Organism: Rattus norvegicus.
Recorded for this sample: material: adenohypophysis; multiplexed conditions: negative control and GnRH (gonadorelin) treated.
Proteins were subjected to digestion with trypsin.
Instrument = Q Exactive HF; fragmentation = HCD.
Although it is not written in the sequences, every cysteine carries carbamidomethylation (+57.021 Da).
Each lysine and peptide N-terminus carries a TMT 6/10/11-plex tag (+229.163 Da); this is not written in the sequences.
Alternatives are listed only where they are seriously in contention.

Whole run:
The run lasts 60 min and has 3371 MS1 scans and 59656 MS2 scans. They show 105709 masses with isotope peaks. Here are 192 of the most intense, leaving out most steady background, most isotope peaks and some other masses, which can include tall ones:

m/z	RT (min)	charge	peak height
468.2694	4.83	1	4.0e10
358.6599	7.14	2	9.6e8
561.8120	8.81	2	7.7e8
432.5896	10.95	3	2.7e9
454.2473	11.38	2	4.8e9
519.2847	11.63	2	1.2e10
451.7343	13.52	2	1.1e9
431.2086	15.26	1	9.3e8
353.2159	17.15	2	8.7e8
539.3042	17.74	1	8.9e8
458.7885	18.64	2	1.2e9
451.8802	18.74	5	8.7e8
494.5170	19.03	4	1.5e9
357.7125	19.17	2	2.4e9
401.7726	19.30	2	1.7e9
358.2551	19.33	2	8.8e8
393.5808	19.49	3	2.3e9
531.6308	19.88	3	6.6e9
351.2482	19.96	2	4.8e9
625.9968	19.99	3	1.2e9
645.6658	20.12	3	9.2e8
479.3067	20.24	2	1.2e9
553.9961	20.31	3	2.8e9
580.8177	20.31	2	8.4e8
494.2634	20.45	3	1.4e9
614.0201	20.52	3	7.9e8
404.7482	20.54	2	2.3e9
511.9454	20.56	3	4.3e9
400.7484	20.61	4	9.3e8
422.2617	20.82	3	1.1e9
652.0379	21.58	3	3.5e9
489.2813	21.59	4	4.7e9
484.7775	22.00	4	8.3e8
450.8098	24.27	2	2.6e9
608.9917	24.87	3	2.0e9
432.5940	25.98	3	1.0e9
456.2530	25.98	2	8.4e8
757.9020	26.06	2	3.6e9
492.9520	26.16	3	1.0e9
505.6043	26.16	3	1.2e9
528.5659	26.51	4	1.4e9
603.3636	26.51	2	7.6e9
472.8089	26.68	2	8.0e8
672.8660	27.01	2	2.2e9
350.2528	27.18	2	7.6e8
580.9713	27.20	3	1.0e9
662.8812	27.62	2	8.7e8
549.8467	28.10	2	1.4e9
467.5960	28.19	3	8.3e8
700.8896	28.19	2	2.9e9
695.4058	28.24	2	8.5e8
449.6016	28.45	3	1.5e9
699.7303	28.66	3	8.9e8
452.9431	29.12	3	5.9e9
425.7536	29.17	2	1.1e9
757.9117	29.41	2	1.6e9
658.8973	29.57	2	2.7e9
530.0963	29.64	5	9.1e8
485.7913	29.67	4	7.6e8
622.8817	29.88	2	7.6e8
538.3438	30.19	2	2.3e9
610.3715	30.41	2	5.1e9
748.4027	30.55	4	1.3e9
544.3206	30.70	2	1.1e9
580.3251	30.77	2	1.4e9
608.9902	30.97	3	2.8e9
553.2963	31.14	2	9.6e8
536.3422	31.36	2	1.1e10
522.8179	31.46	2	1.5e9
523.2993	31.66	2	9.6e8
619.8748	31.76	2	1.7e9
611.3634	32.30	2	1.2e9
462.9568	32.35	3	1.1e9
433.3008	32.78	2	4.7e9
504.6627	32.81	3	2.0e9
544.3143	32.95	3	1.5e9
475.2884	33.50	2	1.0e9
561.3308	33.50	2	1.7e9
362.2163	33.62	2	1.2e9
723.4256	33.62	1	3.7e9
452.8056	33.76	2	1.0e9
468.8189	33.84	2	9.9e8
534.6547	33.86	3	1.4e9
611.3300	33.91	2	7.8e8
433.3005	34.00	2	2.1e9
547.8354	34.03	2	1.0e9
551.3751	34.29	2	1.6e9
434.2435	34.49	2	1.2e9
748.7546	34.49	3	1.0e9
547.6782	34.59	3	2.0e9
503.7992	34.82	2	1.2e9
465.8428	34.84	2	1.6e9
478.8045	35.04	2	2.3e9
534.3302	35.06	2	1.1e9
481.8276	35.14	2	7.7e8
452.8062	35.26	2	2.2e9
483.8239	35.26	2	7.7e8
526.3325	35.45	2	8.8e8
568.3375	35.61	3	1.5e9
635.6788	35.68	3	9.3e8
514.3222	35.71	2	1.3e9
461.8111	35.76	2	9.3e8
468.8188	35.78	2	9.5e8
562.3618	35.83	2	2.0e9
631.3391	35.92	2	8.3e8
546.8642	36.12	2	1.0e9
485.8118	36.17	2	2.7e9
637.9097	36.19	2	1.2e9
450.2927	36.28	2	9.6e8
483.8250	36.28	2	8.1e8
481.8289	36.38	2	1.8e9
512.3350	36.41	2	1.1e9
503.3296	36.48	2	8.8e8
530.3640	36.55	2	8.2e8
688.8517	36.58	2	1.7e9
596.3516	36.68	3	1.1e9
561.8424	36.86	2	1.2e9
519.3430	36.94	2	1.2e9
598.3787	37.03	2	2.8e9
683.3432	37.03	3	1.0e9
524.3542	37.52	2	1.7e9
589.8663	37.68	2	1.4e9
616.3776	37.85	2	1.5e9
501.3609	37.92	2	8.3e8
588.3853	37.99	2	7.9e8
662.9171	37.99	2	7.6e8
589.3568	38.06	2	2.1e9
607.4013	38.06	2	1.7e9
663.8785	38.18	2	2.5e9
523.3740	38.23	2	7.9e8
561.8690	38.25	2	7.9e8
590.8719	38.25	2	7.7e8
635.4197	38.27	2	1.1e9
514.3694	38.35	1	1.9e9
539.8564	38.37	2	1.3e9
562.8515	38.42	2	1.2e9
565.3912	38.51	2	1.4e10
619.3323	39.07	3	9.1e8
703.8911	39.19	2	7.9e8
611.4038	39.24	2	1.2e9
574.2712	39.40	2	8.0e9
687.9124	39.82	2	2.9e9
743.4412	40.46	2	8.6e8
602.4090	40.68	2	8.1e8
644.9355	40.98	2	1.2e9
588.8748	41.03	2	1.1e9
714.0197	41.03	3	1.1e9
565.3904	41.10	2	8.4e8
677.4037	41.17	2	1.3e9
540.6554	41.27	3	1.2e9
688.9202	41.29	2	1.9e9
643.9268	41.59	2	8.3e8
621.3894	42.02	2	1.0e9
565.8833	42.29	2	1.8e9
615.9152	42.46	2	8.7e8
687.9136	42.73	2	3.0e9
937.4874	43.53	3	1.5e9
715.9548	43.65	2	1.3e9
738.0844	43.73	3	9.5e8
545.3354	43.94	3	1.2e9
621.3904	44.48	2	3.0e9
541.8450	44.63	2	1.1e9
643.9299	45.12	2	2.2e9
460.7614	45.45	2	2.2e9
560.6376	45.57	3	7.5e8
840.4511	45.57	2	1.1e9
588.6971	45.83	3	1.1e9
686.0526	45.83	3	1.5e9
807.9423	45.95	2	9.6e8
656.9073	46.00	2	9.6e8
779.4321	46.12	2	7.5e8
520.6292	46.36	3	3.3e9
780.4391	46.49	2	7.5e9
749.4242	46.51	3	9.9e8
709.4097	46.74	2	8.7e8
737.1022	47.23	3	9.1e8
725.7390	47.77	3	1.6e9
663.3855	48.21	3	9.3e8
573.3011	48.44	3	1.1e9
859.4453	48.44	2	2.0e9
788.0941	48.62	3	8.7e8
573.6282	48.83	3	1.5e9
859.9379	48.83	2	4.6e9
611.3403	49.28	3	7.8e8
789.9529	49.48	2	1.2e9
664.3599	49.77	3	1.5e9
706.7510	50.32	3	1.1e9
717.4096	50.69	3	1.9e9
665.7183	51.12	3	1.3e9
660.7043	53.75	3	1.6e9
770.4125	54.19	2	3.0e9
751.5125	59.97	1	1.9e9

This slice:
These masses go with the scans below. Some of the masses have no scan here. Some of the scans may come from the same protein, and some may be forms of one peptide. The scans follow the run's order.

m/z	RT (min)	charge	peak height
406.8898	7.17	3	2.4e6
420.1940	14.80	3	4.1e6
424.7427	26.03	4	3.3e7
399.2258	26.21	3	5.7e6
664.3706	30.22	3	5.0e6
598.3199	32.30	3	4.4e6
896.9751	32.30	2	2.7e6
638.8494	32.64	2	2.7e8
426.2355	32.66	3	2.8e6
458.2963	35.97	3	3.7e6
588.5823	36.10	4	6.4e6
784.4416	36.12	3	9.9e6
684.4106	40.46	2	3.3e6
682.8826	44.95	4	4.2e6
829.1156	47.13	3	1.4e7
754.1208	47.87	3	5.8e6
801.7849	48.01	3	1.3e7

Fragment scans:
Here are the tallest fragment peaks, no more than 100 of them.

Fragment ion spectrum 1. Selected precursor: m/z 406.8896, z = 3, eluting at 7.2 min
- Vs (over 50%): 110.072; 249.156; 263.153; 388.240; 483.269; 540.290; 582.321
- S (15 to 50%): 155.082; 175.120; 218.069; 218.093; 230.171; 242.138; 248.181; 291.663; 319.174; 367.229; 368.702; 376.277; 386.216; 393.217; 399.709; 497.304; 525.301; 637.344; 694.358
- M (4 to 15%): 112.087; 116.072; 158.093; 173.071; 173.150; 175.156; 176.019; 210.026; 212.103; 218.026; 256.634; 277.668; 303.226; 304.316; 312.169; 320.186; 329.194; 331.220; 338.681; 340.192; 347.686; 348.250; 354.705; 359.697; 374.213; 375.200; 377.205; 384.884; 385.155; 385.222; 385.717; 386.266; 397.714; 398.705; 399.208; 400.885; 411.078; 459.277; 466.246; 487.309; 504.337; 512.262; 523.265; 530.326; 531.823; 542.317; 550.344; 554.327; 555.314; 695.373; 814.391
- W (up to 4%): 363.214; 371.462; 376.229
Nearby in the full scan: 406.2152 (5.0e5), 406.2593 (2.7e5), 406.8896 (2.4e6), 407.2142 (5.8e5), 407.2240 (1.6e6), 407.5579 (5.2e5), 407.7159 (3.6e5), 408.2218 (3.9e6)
Peak assignments: [(110.07, "imm(H)"), (112.09, "imm(R-17)"), (155.08, "int GP"), (158.09, "y_1-17"), (175.12, "y_1"), (212.10, "int GPG"), (230.17, "intact tag"), (242.14, "y_5^2+"), (263.15, "b_3^2+"), (291.66, "b_4^2+"), (303.23, "a_1"), (312.17, "y_3-17"), (319.17, "y_7^2+"), (329.19, "y_3"), (331.22, "b_1"), (340.19, "b_5^2+"), (347.69, "y_8^2+"), (359.70, "b_6-18^2+"), (368.70, "b_6^2+"), (386.22, "y_4"), (388.24, "b_2"), (400.89, "precursor-18^3+"), (466.25, "y_5-17"), (483.27, "y_5"), (497.30, "a_3"), (523.27, "y_6-17"), (525.30, "b_3"), (540.29, "y_6"), (554.33, "a_4"), (582.32, "b_4"), (637.34, "y_7"), (694.36, "y_8"), (814.39, "y_9-17")]
Peptide: TGHGPGPGPGR
Posterior probability: 0.99

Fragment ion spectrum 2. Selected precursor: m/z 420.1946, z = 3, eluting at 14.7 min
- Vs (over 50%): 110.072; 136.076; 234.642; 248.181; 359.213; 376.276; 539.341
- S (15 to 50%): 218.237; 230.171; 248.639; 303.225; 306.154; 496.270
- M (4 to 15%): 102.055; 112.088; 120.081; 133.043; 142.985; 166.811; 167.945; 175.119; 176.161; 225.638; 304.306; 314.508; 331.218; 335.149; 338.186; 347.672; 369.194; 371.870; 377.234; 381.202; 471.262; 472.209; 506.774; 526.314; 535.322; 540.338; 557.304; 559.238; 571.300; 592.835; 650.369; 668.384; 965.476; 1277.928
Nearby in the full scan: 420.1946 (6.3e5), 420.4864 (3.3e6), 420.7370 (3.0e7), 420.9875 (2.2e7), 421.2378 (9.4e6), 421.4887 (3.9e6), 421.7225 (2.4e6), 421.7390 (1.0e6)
Peak assignments: [(110.07, "imm(H)"), (112.09, "imm(R-17)"), (120.08, "imm(F)"), (133.04, "imm(C(cam))"), (136.08, "imm(Y)"), (175.12, "y_1"), (230.17, "intact tag"), (335.15, "y_2"), (377.23, "b_1"), (472.21, "y_3"), (559.24, "y_4")]
Peptide: FYCSHCR
Posterior probability: 0.98

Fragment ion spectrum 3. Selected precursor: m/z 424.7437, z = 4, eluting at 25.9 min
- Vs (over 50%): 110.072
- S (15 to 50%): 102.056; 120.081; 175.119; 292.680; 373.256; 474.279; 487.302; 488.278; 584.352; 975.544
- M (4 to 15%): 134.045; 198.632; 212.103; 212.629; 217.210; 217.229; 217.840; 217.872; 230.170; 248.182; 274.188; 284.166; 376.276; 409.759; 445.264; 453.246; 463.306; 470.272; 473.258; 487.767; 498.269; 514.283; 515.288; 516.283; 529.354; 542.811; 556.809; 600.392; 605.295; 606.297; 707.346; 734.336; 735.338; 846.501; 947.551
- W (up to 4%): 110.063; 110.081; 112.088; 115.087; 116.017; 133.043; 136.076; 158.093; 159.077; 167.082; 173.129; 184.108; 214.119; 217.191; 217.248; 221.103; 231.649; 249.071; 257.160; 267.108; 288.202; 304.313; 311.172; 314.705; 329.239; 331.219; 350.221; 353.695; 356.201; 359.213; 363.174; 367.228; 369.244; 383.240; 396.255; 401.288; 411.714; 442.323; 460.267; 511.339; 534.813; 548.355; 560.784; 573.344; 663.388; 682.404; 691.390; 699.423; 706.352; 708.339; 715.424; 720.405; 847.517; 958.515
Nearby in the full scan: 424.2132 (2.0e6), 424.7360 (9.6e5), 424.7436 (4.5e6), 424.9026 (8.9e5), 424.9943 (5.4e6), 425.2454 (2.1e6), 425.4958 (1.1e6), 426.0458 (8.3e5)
Peak assignments: [(102.06, "imm(E)"), (110.07, "imm(H)"), (112.09, "imm(R-17)"), (120.08, "imm(F)"), (158.09, "y_1-17"), (175.12, "y_1"), (184.11, "int PN-28"), (212.10, "int PN"), (214.12, "int NV"), (230.17, "intact tag"), (257.16, "y_2-17"), (267.11, "int EH"), (274.19, "y_2"), (284.17, "y_5-17^2+"), (292.68, "y_5^2+"), (311.17, "int PNV"), (314.71, "b_3^2+"), (350.22, "b_4^2+"), (373.26, "y_3"), (470.27, "y_4-17"), (487.30, "y_4"), (488.28, "b_6^2+"), (556.81, "b_7^2+"), (584.35, "y_5"), (682.40, "b_4-17"), (846.50, "b_5"), (947.55, "a_6"), (958.52, "b_6-17"), (975.54, "b_6")]
Peptide: RLEAFEHPNVVR
Posterior probability: 0.99

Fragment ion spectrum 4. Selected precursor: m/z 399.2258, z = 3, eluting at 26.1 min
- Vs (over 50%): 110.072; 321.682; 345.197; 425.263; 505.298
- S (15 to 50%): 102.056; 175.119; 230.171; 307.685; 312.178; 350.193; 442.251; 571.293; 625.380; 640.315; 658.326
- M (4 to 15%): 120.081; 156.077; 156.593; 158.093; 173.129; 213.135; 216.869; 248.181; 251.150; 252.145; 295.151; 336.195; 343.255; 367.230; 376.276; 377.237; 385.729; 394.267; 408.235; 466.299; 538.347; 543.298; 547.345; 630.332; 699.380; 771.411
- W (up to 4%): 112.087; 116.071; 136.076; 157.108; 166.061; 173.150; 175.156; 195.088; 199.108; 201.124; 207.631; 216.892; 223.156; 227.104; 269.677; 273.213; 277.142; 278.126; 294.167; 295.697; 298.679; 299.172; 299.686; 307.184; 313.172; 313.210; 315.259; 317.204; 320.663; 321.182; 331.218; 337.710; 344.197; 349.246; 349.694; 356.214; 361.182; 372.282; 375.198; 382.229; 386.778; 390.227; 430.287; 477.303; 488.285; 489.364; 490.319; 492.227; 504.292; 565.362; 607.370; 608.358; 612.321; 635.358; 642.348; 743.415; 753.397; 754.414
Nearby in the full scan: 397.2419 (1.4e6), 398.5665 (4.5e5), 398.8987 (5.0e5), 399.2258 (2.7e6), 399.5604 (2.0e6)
Peak assignments: [(102.06, "imm(E)"), (110.07, "imm(H)"), (112.09, "imm(R-17)"), (156.59, "y_2^2+"), (157.11, "y_1-18"), (158.09, "y_1-17"), (173.13, "int SI-28"), (175.12, "y_1"), (199.11, "int PE-28"), (201.12, "int SI"), (213.14, "y_3^2+"), (223.16, "int LH-28"), (227.10, "int PE"), (230.17, "intact tag"), (251.15, "int LH"), (252.15, "y_6^3+"), (269.68, "y_4^2+"), (294.17, "y_2-18"), (295.15, "y_2-17"), (312.18, "y_2"), (317.20, "a_1"), (345.20, "b_1"), (408.24, "y_3-17"), (425.26, "y_3"), (442.25, "b_2"), (538.35, "y_4"), (543.30, "a_3"), (571.29, "b_3"), (607.37, "y_5-18"), (608.36, "y_5-17"), (625.38, "y_5"), (630.33, "a_4"), (640.32, "b_4-18"), (658.33, "b_4"), (743.42, "a_5"), (753.40, "b_5-18"), (771.41, "b_5")]
Peptide: DPESILHR
Posterior probability: 0.99

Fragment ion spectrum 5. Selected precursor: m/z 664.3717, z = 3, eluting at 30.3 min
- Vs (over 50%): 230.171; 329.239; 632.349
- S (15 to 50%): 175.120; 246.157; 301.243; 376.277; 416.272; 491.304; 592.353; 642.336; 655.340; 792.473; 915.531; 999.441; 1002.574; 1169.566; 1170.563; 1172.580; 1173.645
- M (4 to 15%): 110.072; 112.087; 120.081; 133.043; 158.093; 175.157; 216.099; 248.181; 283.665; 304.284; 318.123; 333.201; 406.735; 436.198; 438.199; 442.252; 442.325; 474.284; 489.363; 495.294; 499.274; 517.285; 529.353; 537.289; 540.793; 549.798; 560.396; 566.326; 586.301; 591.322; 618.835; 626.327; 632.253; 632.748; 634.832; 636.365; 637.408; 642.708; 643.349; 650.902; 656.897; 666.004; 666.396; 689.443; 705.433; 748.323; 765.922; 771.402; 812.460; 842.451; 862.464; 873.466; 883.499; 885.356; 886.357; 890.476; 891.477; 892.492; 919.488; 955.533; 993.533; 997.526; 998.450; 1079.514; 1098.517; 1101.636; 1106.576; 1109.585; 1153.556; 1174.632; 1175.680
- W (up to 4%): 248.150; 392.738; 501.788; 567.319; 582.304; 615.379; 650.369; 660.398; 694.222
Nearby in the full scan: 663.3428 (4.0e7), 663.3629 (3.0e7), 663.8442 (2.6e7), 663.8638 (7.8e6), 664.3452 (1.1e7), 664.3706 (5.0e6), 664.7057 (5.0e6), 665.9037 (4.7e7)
Peak assignments: [(110.07, "imm(H)"), (120.08, "imm(F)"), (230.17, "intact tag"), (246.16, "y_2^2+"), (248.15, "b_2^2+"), (283.67, "b_3^2+"), (333.20, "b_4^2+"), (376.28, "y_1"), (406.74, "b_5^2+"), (442.25, "b_6^2+"), (474.28, "y_2-17"), (491.30, "y_2"), (495.29, "b_2"), (499.27, "b_7^2+"), (540.79, "b_8-18^2+"), (549.80, "b_8^2+"), (566.33, "b_3"), (591.32, "b_9-18^2+"), (592.35, "y_3"), (634.83, "b_10-18^2+"), (655.34, "y_10-17^2+"), (705.43, "y_4"), (792.47, "y_5"), (812.46, "b_5"), (883.50, "b_6"), (997.53, "b_7")]
Peptide: HQAVFANTTSLTDK
Posterior probability: 0.99

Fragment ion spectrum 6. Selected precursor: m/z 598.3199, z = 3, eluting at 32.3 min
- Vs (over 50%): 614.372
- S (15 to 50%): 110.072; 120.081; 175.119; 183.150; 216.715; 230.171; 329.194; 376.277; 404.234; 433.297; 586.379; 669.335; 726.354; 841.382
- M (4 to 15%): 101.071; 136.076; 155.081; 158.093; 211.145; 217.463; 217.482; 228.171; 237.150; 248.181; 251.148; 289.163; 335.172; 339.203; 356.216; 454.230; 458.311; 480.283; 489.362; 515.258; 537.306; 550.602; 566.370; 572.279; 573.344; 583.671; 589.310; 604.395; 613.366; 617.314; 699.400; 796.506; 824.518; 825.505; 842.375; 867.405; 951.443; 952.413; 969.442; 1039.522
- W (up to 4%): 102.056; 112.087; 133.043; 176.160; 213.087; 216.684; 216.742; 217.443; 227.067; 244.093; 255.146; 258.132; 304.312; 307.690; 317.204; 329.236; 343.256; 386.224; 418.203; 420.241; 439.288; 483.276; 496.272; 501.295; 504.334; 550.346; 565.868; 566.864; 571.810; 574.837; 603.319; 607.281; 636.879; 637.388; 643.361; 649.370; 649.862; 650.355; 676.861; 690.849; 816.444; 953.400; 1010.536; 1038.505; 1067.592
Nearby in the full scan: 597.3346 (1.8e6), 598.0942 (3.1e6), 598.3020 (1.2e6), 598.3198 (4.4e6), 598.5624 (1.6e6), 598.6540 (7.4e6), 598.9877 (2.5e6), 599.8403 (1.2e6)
Peak assignments: [(101.07, "imm(Q)"), (102.06, "imm(E)"), (112.09, "imm(R-17)"), (158.09, "y_1-17"), (175.12, "y_1"), (230.17, "intact tag"), (244.09, "int EGG"), (258.13, "y_5^2+"), (289.16, "y_3"), (317.20, "b_1"), (335.17, "y_7^2+"), (339.20, "int PLQ"), (386.22, "b_2-18"), (404.23, "b_2"), (418.20, "y_4"), (454.23, "int PLQD"), (483.28, "b_3-18"), (501.30, "b_3"), (515.26, "y_5"), (572.28, "y_6"), (586.38, "a_4"), (614.37, "b_4"), (669.34, "y_7"), (726.35, "y_8"), (824.52, "b_6"), (841.38, "y_9"), (951.44, "y_10-18"), (952.41, "y_10-17"), (969.44, "y_10"), (1067.59, "b_8")]
Peptide: SSPLPLQDGPGPEGGR
Posterior probability: 0.99

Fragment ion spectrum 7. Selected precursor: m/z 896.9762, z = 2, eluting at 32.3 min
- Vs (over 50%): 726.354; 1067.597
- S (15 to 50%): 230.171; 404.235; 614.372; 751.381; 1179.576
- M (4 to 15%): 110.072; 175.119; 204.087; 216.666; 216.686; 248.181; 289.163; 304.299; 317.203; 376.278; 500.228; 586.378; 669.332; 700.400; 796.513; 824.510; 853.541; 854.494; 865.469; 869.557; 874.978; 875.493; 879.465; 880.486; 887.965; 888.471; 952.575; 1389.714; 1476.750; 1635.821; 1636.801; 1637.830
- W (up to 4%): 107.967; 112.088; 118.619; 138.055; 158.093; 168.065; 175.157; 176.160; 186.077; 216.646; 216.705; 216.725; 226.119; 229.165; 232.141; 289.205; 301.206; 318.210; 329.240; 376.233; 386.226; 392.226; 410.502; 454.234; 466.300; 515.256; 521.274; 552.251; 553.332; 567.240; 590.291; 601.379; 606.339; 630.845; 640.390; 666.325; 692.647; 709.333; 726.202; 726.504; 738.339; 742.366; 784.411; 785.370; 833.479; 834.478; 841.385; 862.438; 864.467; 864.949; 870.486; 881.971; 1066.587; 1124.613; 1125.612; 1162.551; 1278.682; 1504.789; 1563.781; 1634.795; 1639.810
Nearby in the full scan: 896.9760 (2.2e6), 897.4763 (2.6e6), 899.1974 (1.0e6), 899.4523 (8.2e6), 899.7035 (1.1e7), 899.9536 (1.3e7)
The same neutral mass as scan 6, at another charge and at about the same time. Shared peaks include scan 6's b_6, b_8, y_1, y_3, y_5, y_7, y_8 and y_9.
Peak assignments: [(112.09, "imm(R-17)"), (158.09, "y_1-17"), (175.12, "y_1"), (230.17, "intact tag"), (232.14, "y_2"), (289.16, "y_3"), (289.21, "a_1"), (317.20, "b_1"), (386.23, "b_2-18"), (404.24, "b_2"), (515.26, "y_5"), (586.38, "a_4"), (590.29, "y_12^2+"), (614.37, "b_4"), (669.33, "y_7"), (709.33, "y_8-17"), (726.35, "y_8"), (796.51, "a_6"), (824.51, "b_6"), (841.39, "y_9"), (887.97, "precursor-18^2+"), (888.47, "precursor-17^2+"), (952.58, "b_7"), (1067.60, "b_8"), (1124.61, "b_9"), (1125.61, "b_9 isotope"), (1162.55, "y_12-17"), (1179.58, "y_12"), (1278.68, "b_11"), (1389.71, "y_14"), (1476.75, "y_15"), (1504.79, "b_13")]
Peptide: SSPLPLQDGPGPEGGR
Posterior probability: 0.99

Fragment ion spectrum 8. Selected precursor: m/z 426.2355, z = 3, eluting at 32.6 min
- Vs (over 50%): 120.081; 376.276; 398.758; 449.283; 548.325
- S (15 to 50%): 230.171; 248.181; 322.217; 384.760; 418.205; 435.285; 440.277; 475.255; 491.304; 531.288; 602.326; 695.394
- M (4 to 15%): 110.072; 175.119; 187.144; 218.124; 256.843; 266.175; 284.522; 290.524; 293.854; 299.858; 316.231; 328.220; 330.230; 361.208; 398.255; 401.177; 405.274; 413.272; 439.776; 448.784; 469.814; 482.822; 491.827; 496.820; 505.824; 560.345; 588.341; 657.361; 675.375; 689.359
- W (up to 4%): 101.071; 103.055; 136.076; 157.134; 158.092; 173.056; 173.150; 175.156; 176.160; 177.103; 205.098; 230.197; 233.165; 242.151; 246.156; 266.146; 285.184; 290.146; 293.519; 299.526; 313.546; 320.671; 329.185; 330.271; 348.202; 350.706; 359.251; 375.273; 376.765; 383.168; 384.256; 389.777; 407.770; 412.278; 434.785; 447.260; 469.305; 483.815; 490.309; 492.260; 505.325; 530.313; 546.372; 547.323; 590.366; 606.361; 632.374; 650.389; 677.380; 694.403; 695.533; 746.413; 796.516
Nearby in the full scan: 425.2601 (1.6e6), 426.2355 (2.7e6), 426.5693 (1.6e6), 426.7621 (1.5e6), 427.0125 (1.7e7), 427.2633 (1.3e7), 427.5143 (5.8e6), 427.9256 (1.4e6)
Peak assignments: [(101.07, "imm(Q)"), (158.09, "y_1-17"), (175.12, "y_1"), (230.17, "intact tag"), (266.15, "y_4^2+"), (290.15, "y_2"), (361.21, "b_1"), (401.18, "y_3-17"), (418.21, "y_3"), (447.26, "a_2"), (475.26, "b_2"), (531.29, "y_4"), (560.35, "a_3"), (588.34, "b_3"), (602.33, "y_5"), (657.36, "b_4-18"), (675.38, "b_4"), (689.36, "y_6"), (746.41, "b_5")]
Peptide: MNLSAIQDR
Posterior probability: 0.99

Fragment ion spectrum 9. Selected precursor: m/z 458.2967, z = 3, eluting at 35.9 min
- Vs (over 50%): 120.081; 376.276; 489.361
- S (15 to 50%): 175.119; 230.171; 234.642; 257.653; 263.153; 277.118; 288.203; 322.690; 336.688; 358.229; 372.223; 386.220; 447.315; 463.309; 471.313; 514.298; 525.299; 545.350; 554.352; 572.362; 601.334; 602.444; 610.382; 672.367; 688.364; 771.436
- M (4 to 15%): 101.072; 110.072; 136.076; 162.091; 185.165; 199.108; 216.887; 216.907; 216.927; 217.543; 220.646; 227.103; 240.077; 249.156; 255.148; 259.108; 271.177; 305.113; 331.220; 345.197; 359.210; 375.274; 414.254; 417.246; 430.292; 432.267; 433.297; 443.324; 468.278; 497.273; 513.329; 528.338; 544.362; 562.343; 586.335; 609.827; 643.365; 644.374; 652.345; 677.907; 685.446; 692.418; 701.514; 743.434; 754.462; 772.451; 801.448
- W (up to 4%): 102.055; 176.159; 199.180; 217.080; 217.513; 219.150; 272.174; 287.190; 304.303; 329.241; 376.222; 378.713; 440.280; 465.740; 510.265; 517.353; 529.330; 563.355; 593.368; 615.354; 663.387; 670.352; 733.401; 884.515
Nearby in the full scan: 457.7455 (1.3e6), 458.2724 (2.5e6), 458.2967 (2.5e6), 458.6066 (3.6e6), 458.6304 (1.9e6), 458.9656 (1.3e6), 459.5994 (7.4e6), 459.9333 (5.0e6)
Peak assignments: [(110.07, "imm(H)"), (120.08, "imm(F)"), (230.17, "intact tag"), (234.64, "b_2^2+"), (263.15, "b_3^2+"), (331.22, "b_1"), (336.69, "b_4^2+"), (376.28, "y_1"), (386.22, "b_5^2+"), (440.28, "a_2"), (468.28, "b_2"), (489.36, "y_2"), (525.30, "b_3"), (602.44, "y_3"), (644.37, "a_4"), (672.37, "b_4"), (701.51, "y_4"), (771.44, "b_5"), (884.52, "b_6")]
Peptide: THGFVILK
Posterior probability: 0.99
Likely interfering peptide: GALTLSSPEIR (3+, m/z 458.27): y_1 175.12, y_2 288.20, b_2 358.23, y_3 417.25, b_3 471.31, y_4 514.30, b_4 572.36, y_5 601.33, b_5 685.45, y_6 688.36, y_7 801.45

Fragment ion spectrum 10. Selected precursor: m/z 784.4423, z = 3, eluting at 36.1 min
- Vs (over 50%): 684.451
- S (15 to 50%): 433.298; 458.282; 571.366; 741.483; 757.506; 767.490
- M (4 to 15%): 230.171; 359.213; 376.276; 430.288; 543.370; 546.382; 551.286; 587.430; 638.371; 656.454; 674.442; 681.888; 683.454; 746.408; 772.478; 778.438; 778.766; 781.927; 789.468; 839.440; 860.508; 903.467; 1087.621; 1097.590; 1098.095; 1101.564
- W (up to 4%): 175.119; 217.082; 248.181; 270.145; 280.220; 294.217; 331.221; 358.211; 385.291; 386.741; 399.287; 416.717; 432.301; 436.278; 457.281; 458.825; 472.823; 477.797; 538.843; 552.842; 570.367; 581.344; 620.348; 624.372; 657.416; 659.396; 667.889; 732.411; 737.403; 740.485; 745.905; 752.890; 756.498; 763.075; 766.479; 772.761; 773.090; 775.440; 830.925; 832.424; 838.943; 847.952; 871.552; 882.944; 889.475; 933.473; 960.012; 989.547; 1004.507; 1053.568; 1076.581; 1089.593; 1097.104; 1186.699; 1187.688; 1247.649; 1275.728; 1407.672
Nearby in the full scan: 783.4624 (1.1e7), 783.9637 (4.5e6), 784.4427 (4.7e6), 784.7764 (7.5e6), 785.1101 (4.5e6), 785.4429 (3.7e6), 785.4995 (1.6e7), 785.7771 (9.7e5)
Peak assignments: [(230.17, "intact tag"), (294.22, "b_1^2+"), (358.21, "int PLF"), (376.28, "y_1"), (399.29, "b_3^2+"), (433.30, "y_2"), (472.82, "b_4^2+"), (546.38, "y_3"), (552.84, "b_5^2+"), (581.34, "b_6^2+"), (587.43, "b_1"), (638.37, "b_7^2+"), (657.42, "y_4-17"), (674.44, "y_4"), (681.89, "b_8^2+"), (737.40, "b_9-18^2+"), (746.41, "b_9^2+"), (778.44, "precursor-18^3+"), (778.77, "precursor-17^3+"), (781.93, "b_10^2+"), (789.47, "y_5"), (830.93, "b_11-17^2+"), (839.44, "b_11^2+"), (860.51, "y_6"), (882.94, "y_14^2+"), (903.47, "b_12^2+"), (960.01, "b_13^2+"), (989.55, "y_7"), (1076.58, "y_8"), (1247.65, "y_10"), (1275.73, "b_7"), (1407.67, "y_11")]
Peptide: KPLFCGNSEADQLGK
Posterior probability: 0.99

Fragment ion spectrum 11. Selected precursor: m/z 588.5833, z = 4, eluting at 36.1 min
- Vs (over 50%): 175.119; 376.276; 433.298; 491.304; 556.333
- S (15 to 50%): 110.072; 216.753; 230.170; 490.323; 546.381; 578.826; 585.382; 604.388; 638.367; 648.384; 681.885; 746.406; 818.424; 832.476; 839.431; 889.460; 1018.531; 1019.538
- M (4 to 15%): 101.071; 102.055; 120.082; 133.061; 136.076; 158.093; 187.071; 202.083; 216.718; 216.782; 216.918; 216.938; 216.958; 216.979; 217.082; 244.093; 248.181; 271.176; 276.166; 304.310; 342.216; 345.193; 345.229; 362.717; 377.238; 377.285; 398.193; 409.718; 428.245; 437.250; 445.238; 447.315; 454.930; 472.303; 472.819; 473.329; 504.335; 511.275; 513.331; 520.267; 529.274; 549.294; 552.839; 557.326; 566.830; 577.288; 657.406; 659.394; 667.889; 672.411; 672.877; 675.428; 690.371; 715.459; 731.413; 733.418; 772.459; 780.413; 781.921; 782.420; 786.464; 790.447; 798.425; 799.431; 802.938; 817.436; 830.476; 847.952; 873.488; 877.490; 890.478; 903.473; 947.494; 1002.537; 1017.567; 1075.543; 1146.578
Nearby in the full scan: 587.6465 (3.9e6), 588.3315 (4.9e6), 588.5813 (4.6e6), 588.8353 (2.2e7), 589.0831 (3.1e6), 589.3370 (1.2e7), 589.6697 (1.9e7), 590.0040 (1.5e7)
Same neutral mass as scan 10, in a different charge state and at about the same time. The peaks in common include scan 10's b_8^2+, b_9^2+, b_10^2+, b_11^2+, b_12^2+, y_1, y_2 and y_3.
Peak assignments: [(101.07, "imm(Q)"), (102.06, "imm(E)"), (120.08, "imm(F)"), (230.17, "intact tag"), (376.28, "y_1"), (433.30, "y_2"), (472.82, "b_4^2+"), (546.38, "y_3"), (552.84, "b_5^2+"), (638.37, "b_7^2+"), (657.41, "y_4-17"), (672.88, "b_8-18^2+"), (681.89, "b_8^2+"), (746.41, "b_9^2+"), (781.92, "b_10^2+"), (782.42, "b_10^2+ isotope"), (839.43, "b_11^2+"), (903.47, "b_12^2+")]
Peptide: KPLFCGNSEADQLGK
Posterior probability: 0.99
Likely interfering peptide: DTMLQALR (2+, m/z 588.84): y_1 175.12, b_3 577.29, b_4 690.37, b_5 818.42, y_7 832.48, b_6 889.46

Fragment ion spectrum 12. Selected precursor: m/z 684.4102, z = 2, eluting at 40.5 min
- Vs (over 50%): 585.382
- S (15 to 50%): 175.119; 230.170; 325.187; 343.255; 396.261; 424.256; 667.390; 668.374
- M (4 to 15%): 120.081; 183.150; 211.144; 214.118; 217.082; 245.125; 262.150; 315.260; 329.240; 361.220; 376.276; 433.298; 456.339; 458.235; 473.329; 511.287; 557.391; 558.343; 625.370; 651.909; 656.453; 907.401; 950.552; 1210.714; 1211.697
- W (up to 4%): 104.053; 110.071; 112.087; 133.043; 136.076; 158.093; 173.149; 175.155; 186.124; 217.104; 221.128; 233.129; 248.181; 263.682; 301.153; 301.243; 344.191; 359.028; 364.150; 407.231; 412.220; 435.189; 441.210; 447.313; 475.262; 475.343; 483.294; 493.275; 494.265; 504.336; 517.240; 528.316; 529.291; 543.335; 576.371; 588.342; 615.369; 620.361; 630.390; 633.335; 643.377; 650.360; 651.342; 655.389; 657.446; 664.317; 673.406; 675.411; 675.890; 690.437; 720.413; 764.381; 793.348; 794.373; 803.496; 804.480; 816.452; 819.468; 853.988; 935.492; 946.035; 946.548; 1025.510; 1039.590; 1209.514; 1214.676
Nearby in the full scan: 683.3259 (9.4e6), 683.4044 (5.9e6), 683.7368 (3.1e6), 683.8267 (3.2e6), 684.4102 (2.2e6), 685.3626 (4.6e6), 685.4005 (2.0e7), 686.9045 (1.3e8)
Peak assignments: [(104.05, "imm(M)"), (136.08, "imm(Y)"), (230.17, "intact tag"), (301.24, "a_1"), (329.24, "b_1"), (376.28, "y_1"), (504.34, "y_2"), (620.36, "b_3"), (675.41, "precursor-18^2+"), (675.89, "precursor-17^2+"), (1039.59, "y_6")]
Peptide: VYQMLQK
Posterior probability: 0.35
Not ruled out: VRESYQK 0.20; ILLSLSYSSR 0.10

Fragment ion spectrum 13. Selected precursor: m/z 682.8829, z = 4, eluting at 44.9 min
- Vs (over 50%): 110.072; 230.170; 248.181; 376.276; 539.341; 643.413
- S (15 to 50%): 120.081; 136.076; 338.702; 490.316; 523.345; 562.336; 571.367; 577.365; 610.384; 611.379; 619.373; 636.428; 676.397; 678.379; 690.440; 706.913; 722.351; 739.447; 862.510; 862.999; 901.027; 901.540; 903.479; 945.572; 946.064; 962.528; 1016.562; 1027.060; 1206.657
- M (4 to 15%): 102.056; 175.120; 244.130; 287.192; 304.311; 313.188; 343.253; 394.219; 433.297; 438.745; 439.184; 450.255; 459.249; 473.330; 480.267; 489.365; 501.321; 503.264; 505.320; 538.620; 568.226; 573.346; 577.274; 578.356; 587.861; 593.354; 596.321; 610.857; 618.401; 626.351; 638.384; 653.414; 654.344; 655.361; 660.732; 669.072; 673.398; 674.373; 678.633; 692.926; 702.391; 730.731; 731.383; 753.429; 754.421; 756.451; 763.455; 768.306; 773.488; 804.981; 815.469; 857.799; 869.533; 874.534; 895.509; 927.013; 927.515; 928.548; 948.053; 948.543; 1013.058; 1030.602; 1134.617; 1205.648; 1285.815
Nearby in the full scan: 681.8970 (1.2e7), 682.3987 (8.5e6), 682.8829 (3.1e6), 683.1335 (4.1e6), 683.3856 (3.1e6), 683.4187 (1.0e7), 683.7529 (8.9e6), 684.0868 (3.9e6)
Peak assignments: [(102.06, "imm(E)"), (110.07, "imm(H)"), (136.08, "imm(Y)"), (230.17, "intact tag"), (338.70, "y_3^2+"), (376.28, "y_1"), (394.22, "y_4-18^2+"), (438.75, "y_5^2+"), (439.18, "int PPED"), (503.26, "y_6^2+"), (539.34, "y_2"), (568.23, "int PPEDE"), (573.35, "b_3"), (643.41, "b_7^2+"), (676.40, "y_3"), (678.38, "precursor-18^4+"), (678.63, "precursor-17^4+"), (702.39, "b_4"), (722.35, "y_10^2+"), (730.73, "b_15^3+"), (804.98, "b_10^2+"), (815.47, "b_5"), (862.51, "b_11^2+"), (927.01, "b_12^2+"), (927.52, "b_12^2+ isotope"), (928.55, "b_6"), (962.53, "b_13^2+"), (1027.06, "b_14^2+"), (1285.82, "b_7")]
Peptide: TLEELLKPPEDEAEHYK
Posterior probability: 0.99

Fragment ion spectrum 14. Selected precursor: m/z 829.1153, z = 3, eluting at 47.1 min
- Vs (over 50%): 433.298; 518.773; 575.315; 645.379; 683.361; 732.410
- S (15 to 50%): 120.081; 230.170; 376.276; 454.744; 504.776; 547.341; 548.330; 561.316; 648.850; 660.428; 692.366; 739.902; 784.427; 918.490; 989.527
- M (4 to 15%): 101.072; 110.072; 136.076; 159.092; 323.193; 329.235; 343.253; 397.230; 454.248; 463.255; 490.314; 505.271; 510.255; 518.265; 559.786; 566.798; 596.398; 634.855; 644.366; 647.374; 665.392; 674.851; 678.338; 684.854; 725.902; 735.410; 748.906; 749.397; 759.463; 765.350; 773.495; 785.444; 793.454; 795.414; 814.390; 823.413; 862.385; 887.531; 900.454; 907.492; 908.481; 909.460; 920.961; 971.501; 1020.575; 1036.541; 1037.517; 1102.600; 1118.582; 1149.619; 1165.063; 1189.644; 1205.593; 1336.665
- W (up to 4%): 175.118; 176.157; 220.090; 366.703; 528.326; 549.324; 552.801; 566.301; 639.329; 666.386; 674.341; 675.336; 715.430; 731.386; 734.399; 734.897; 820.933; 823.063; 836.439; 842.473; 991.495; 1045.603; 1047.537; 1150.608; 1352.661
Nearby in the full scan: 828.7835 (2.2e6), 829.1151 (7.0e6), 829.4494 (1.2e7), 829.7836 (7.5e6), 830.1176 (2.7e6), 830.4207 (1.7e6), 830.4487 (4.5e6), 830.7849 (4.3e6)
Peak assignments: [(101.07, "imm(Q)"), (110.07, "imm(H)"), (120.08, "imm(F)"), (159.09, "imm(W)"), (230.17, "intact tag"), (323.19, "y_4^2+"), (343.25, "b_1"), (376.28, "y_1"), (397.23, "b_5^2+"), (433.30, "y_2"), (454.74, "b_6^2+"), (510.26, "b_7-17^2+"), (518.77, "b_7^2+"), (548.33, "y_3"), (566.80, "b_8-17^2+"), (575.32, "b_8^2+"), (645.38, "y_4"), (648.85, "b_9^2+"), (665.39, "b_4"), (683.36, "b_10-18^2+"), (692.37, "b_10^2+"), (732.41, "y_5"), (739.90, "b_11-18^2+"), (748.91, "b_11^2+"), (784.43, "b_12^2+"), (793.45, "b_5"), (908.48, "b_6"), (918.49, "y_6"), (989.53, "y_7"), (1036.54, "b_7"), (1149.62, "b_8"), (1189.64, "y_9")]
Peptide: LQGHQDQIFSLAWSPDGK
Posterior probability: 0.99

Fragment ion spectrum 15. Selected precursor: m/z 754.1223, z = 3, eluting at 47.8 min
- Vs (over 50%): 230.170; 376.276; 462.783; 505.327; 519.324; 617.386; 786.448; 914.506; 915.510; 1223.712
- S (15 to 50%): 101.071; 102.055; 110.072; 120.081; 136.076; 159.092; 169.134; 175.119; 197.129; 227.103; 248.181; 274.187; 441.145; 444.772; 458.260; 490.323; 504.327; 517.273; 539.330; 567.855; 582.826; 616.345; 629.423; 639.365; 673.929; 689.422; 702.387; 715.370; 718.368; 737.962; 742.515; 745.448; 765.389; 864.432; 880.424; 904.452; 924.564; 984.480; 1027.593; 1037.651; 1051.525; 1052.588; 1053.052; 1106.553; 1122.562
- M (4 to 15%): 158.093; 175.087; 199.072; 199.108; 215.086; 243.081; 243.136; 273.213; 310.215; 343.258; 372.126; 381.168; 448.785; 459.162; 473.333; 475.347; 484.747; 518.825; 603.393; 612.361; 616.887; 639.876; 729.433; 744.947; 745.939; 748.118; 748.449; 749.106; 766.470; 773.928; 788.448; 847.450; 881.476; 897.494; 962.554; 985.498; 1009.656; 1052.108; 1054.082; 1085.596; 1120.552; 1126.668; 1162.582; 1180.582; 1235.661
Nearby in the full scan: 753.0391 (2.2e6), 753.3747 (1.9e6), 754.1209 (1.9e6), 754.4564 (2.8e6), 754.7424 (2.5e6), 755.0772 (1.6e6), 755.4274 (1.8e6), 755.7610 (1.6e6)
Peak assignments: [(101.07, "imm(Q)"), (102.06, "imm(E)"), (136.08, "imm(Y)"), (158.09, "y_1-17"), (175.12, "y_1"), (230.17, "intact tag"), (274.19, "y_2"), (310.22, "int IPV"), (462.78, "b_4^2+"), (517.27, "y_4"), (519.32, "b_5^2+"), (567.86, "b_6^2+"), (612.36, "y_11^2+"), (616.35, "y_5"), (617.39, "b_7^2+"), (673.93, "b_8^2+"), (729.43, "y_6"), (737.96, "b_9^2+"), (748.12, "precursor-18^3+"), (748.45, "precursor-17^3+"), (766.47, "b_10^2+"), (786.45, "y_7"), (897.49, "y_8-17"), (914.51, "y_8"), (924.56, "b_4"), (1027.59, "y_9"), (1037.65, "b_5"), (1126.67, "y_10"), (1223.71, "y_11")]
Peptide: KYSSIPVIQGIVNEVR
Posterior probability: 0.99

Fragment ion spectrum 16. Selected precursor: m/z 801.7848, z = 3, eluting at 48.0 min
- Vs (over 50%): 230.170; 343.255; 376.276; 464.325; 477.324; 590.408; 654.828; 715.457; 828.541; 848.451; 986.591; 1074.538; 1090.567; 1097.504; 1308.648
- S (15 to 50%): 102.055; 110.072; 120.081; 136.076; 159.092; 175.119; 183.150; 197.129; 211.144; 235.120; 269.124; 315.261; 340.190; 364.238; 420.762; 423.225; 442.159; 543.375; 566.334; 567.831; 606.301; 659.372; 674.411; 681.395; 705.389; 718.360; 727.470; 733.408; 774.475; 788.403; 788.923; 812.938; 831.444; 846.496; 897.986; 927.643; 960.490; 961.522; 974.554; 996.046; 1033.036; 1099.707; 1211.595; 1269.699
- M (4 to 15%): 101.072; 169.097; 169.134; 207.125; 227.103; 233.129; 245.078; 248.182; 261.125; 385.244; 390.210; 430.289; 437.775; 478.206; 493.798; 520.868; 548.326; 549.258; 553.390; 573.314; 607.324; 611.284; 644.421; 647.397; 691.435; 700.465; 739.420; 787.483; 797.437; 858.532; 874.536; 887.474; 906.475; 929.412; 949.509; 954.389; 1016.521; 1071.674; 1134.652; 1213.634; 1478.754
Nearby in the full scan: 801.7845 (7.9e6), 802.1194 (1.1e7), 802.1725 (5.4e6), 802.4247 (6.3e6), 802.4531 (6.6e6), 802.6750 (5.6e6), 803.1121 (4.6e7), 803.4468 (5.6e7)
Peak assignments: [(110.07, "imm(H)"), (120.08, "imm(F)"), (136.08, "imm(Y)"), (230.17, "intact tag"), (364.24, "y_4^2+"), (376.28, "y_1"), (430.29, "b_2"), (437.78, "y_5^2+"), (442.16, "int PNDD"), (477.32, "y_2"), (543.38, "b_3"), (567.83, "y_7^2+"), (590.41, "y_3"), (644.42, "b_4"), (715.46, "b_5"), (727.47, "y_4"), (788.40, "y_11^2+"), (828.54, "b_6"), (874.54, "y_5"), (1134.65, "y_7"), (1269.70, "b_10"), (1478.75, "y_10")]
Peptide: SILTAIPNDDPYFHITK
Posterior probability: 0.98

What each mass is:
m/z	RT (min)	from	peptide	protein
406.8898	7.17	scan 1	TGHGPGPGPGR	Tada3
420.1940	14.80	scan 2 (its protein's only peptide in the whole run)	FYCSHCR	Usp8 (rests on one peptide)
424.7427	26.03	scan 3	RLEAFEHPNVVR	Cdk4
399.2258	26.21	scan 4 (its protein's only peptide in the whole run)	DPESILHR	Cog6 (rests on one peptide)
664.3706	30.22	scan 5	HQAVFANTTSLTDK	Ripk1
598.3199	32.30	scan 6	SSPLPLQDGPGPEGGR	Coro7
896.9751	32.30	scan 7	SSPLPLQDGPGPEGGR	Coro7
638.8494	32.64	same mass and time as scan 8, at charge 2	MNLSAIQDR	Arl8b
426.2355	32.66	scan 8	MNLSAIQDR	Arl8b
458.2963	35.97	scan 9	THGFVILK	Ripk1
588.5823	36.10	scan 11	KPLFCGNSEADQLGK	Cdk4
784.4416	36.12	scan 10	KPLFCGNSEADQLGK	Cdk4
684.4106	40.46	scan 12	VYQMLQK (only a guess)	Ripk1, if the peptide is right
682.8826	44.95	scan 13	TLEELLKPPEDEAEHYK	Tada3
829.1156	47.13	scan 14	LQGHQDQIFSLAWSPDGK	Coro7
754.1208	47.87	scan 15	KYSSIPVIQGIVNEVR	Cog8
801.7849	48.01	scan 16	SILTAIPNDDPYFHITK	Cog8

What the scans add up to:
- Scans 1 and 13: 2 peptides of Transcriptional adapter 3 (Tada3, Q4V8F5). These scans cover residues 110-120 and 172-188 of its 432 residues.
- Scans 3, 10 and 11: 2 peptides of Cyclin-dependent kinase 4 (Cdk4, P35426). These scans cover residues 62-73 and 211-225 of its 303 residues.
- Scans 5 and 9: 2 peptides of Receptor-interacting serine/threonine-protein kinase 1 (Ripk1, A6J7H3). These scans cover residues 38-45 and 559-572 of its 658 residues. Scan 12 may belong here too.
- Scans 6, 7 and 14: 2 peptides of Coronin-7 (Coro7, O35828). These scans cover residues 630-647 and 665-680 of its 922 residues.
- Scans 15 and 16: 2 peptides of Conserved oligomeric Golgi complex subunit 8 (Cog8, A6IYY8). These scans cover residues 193-208 and 263-279 of its 634 residues.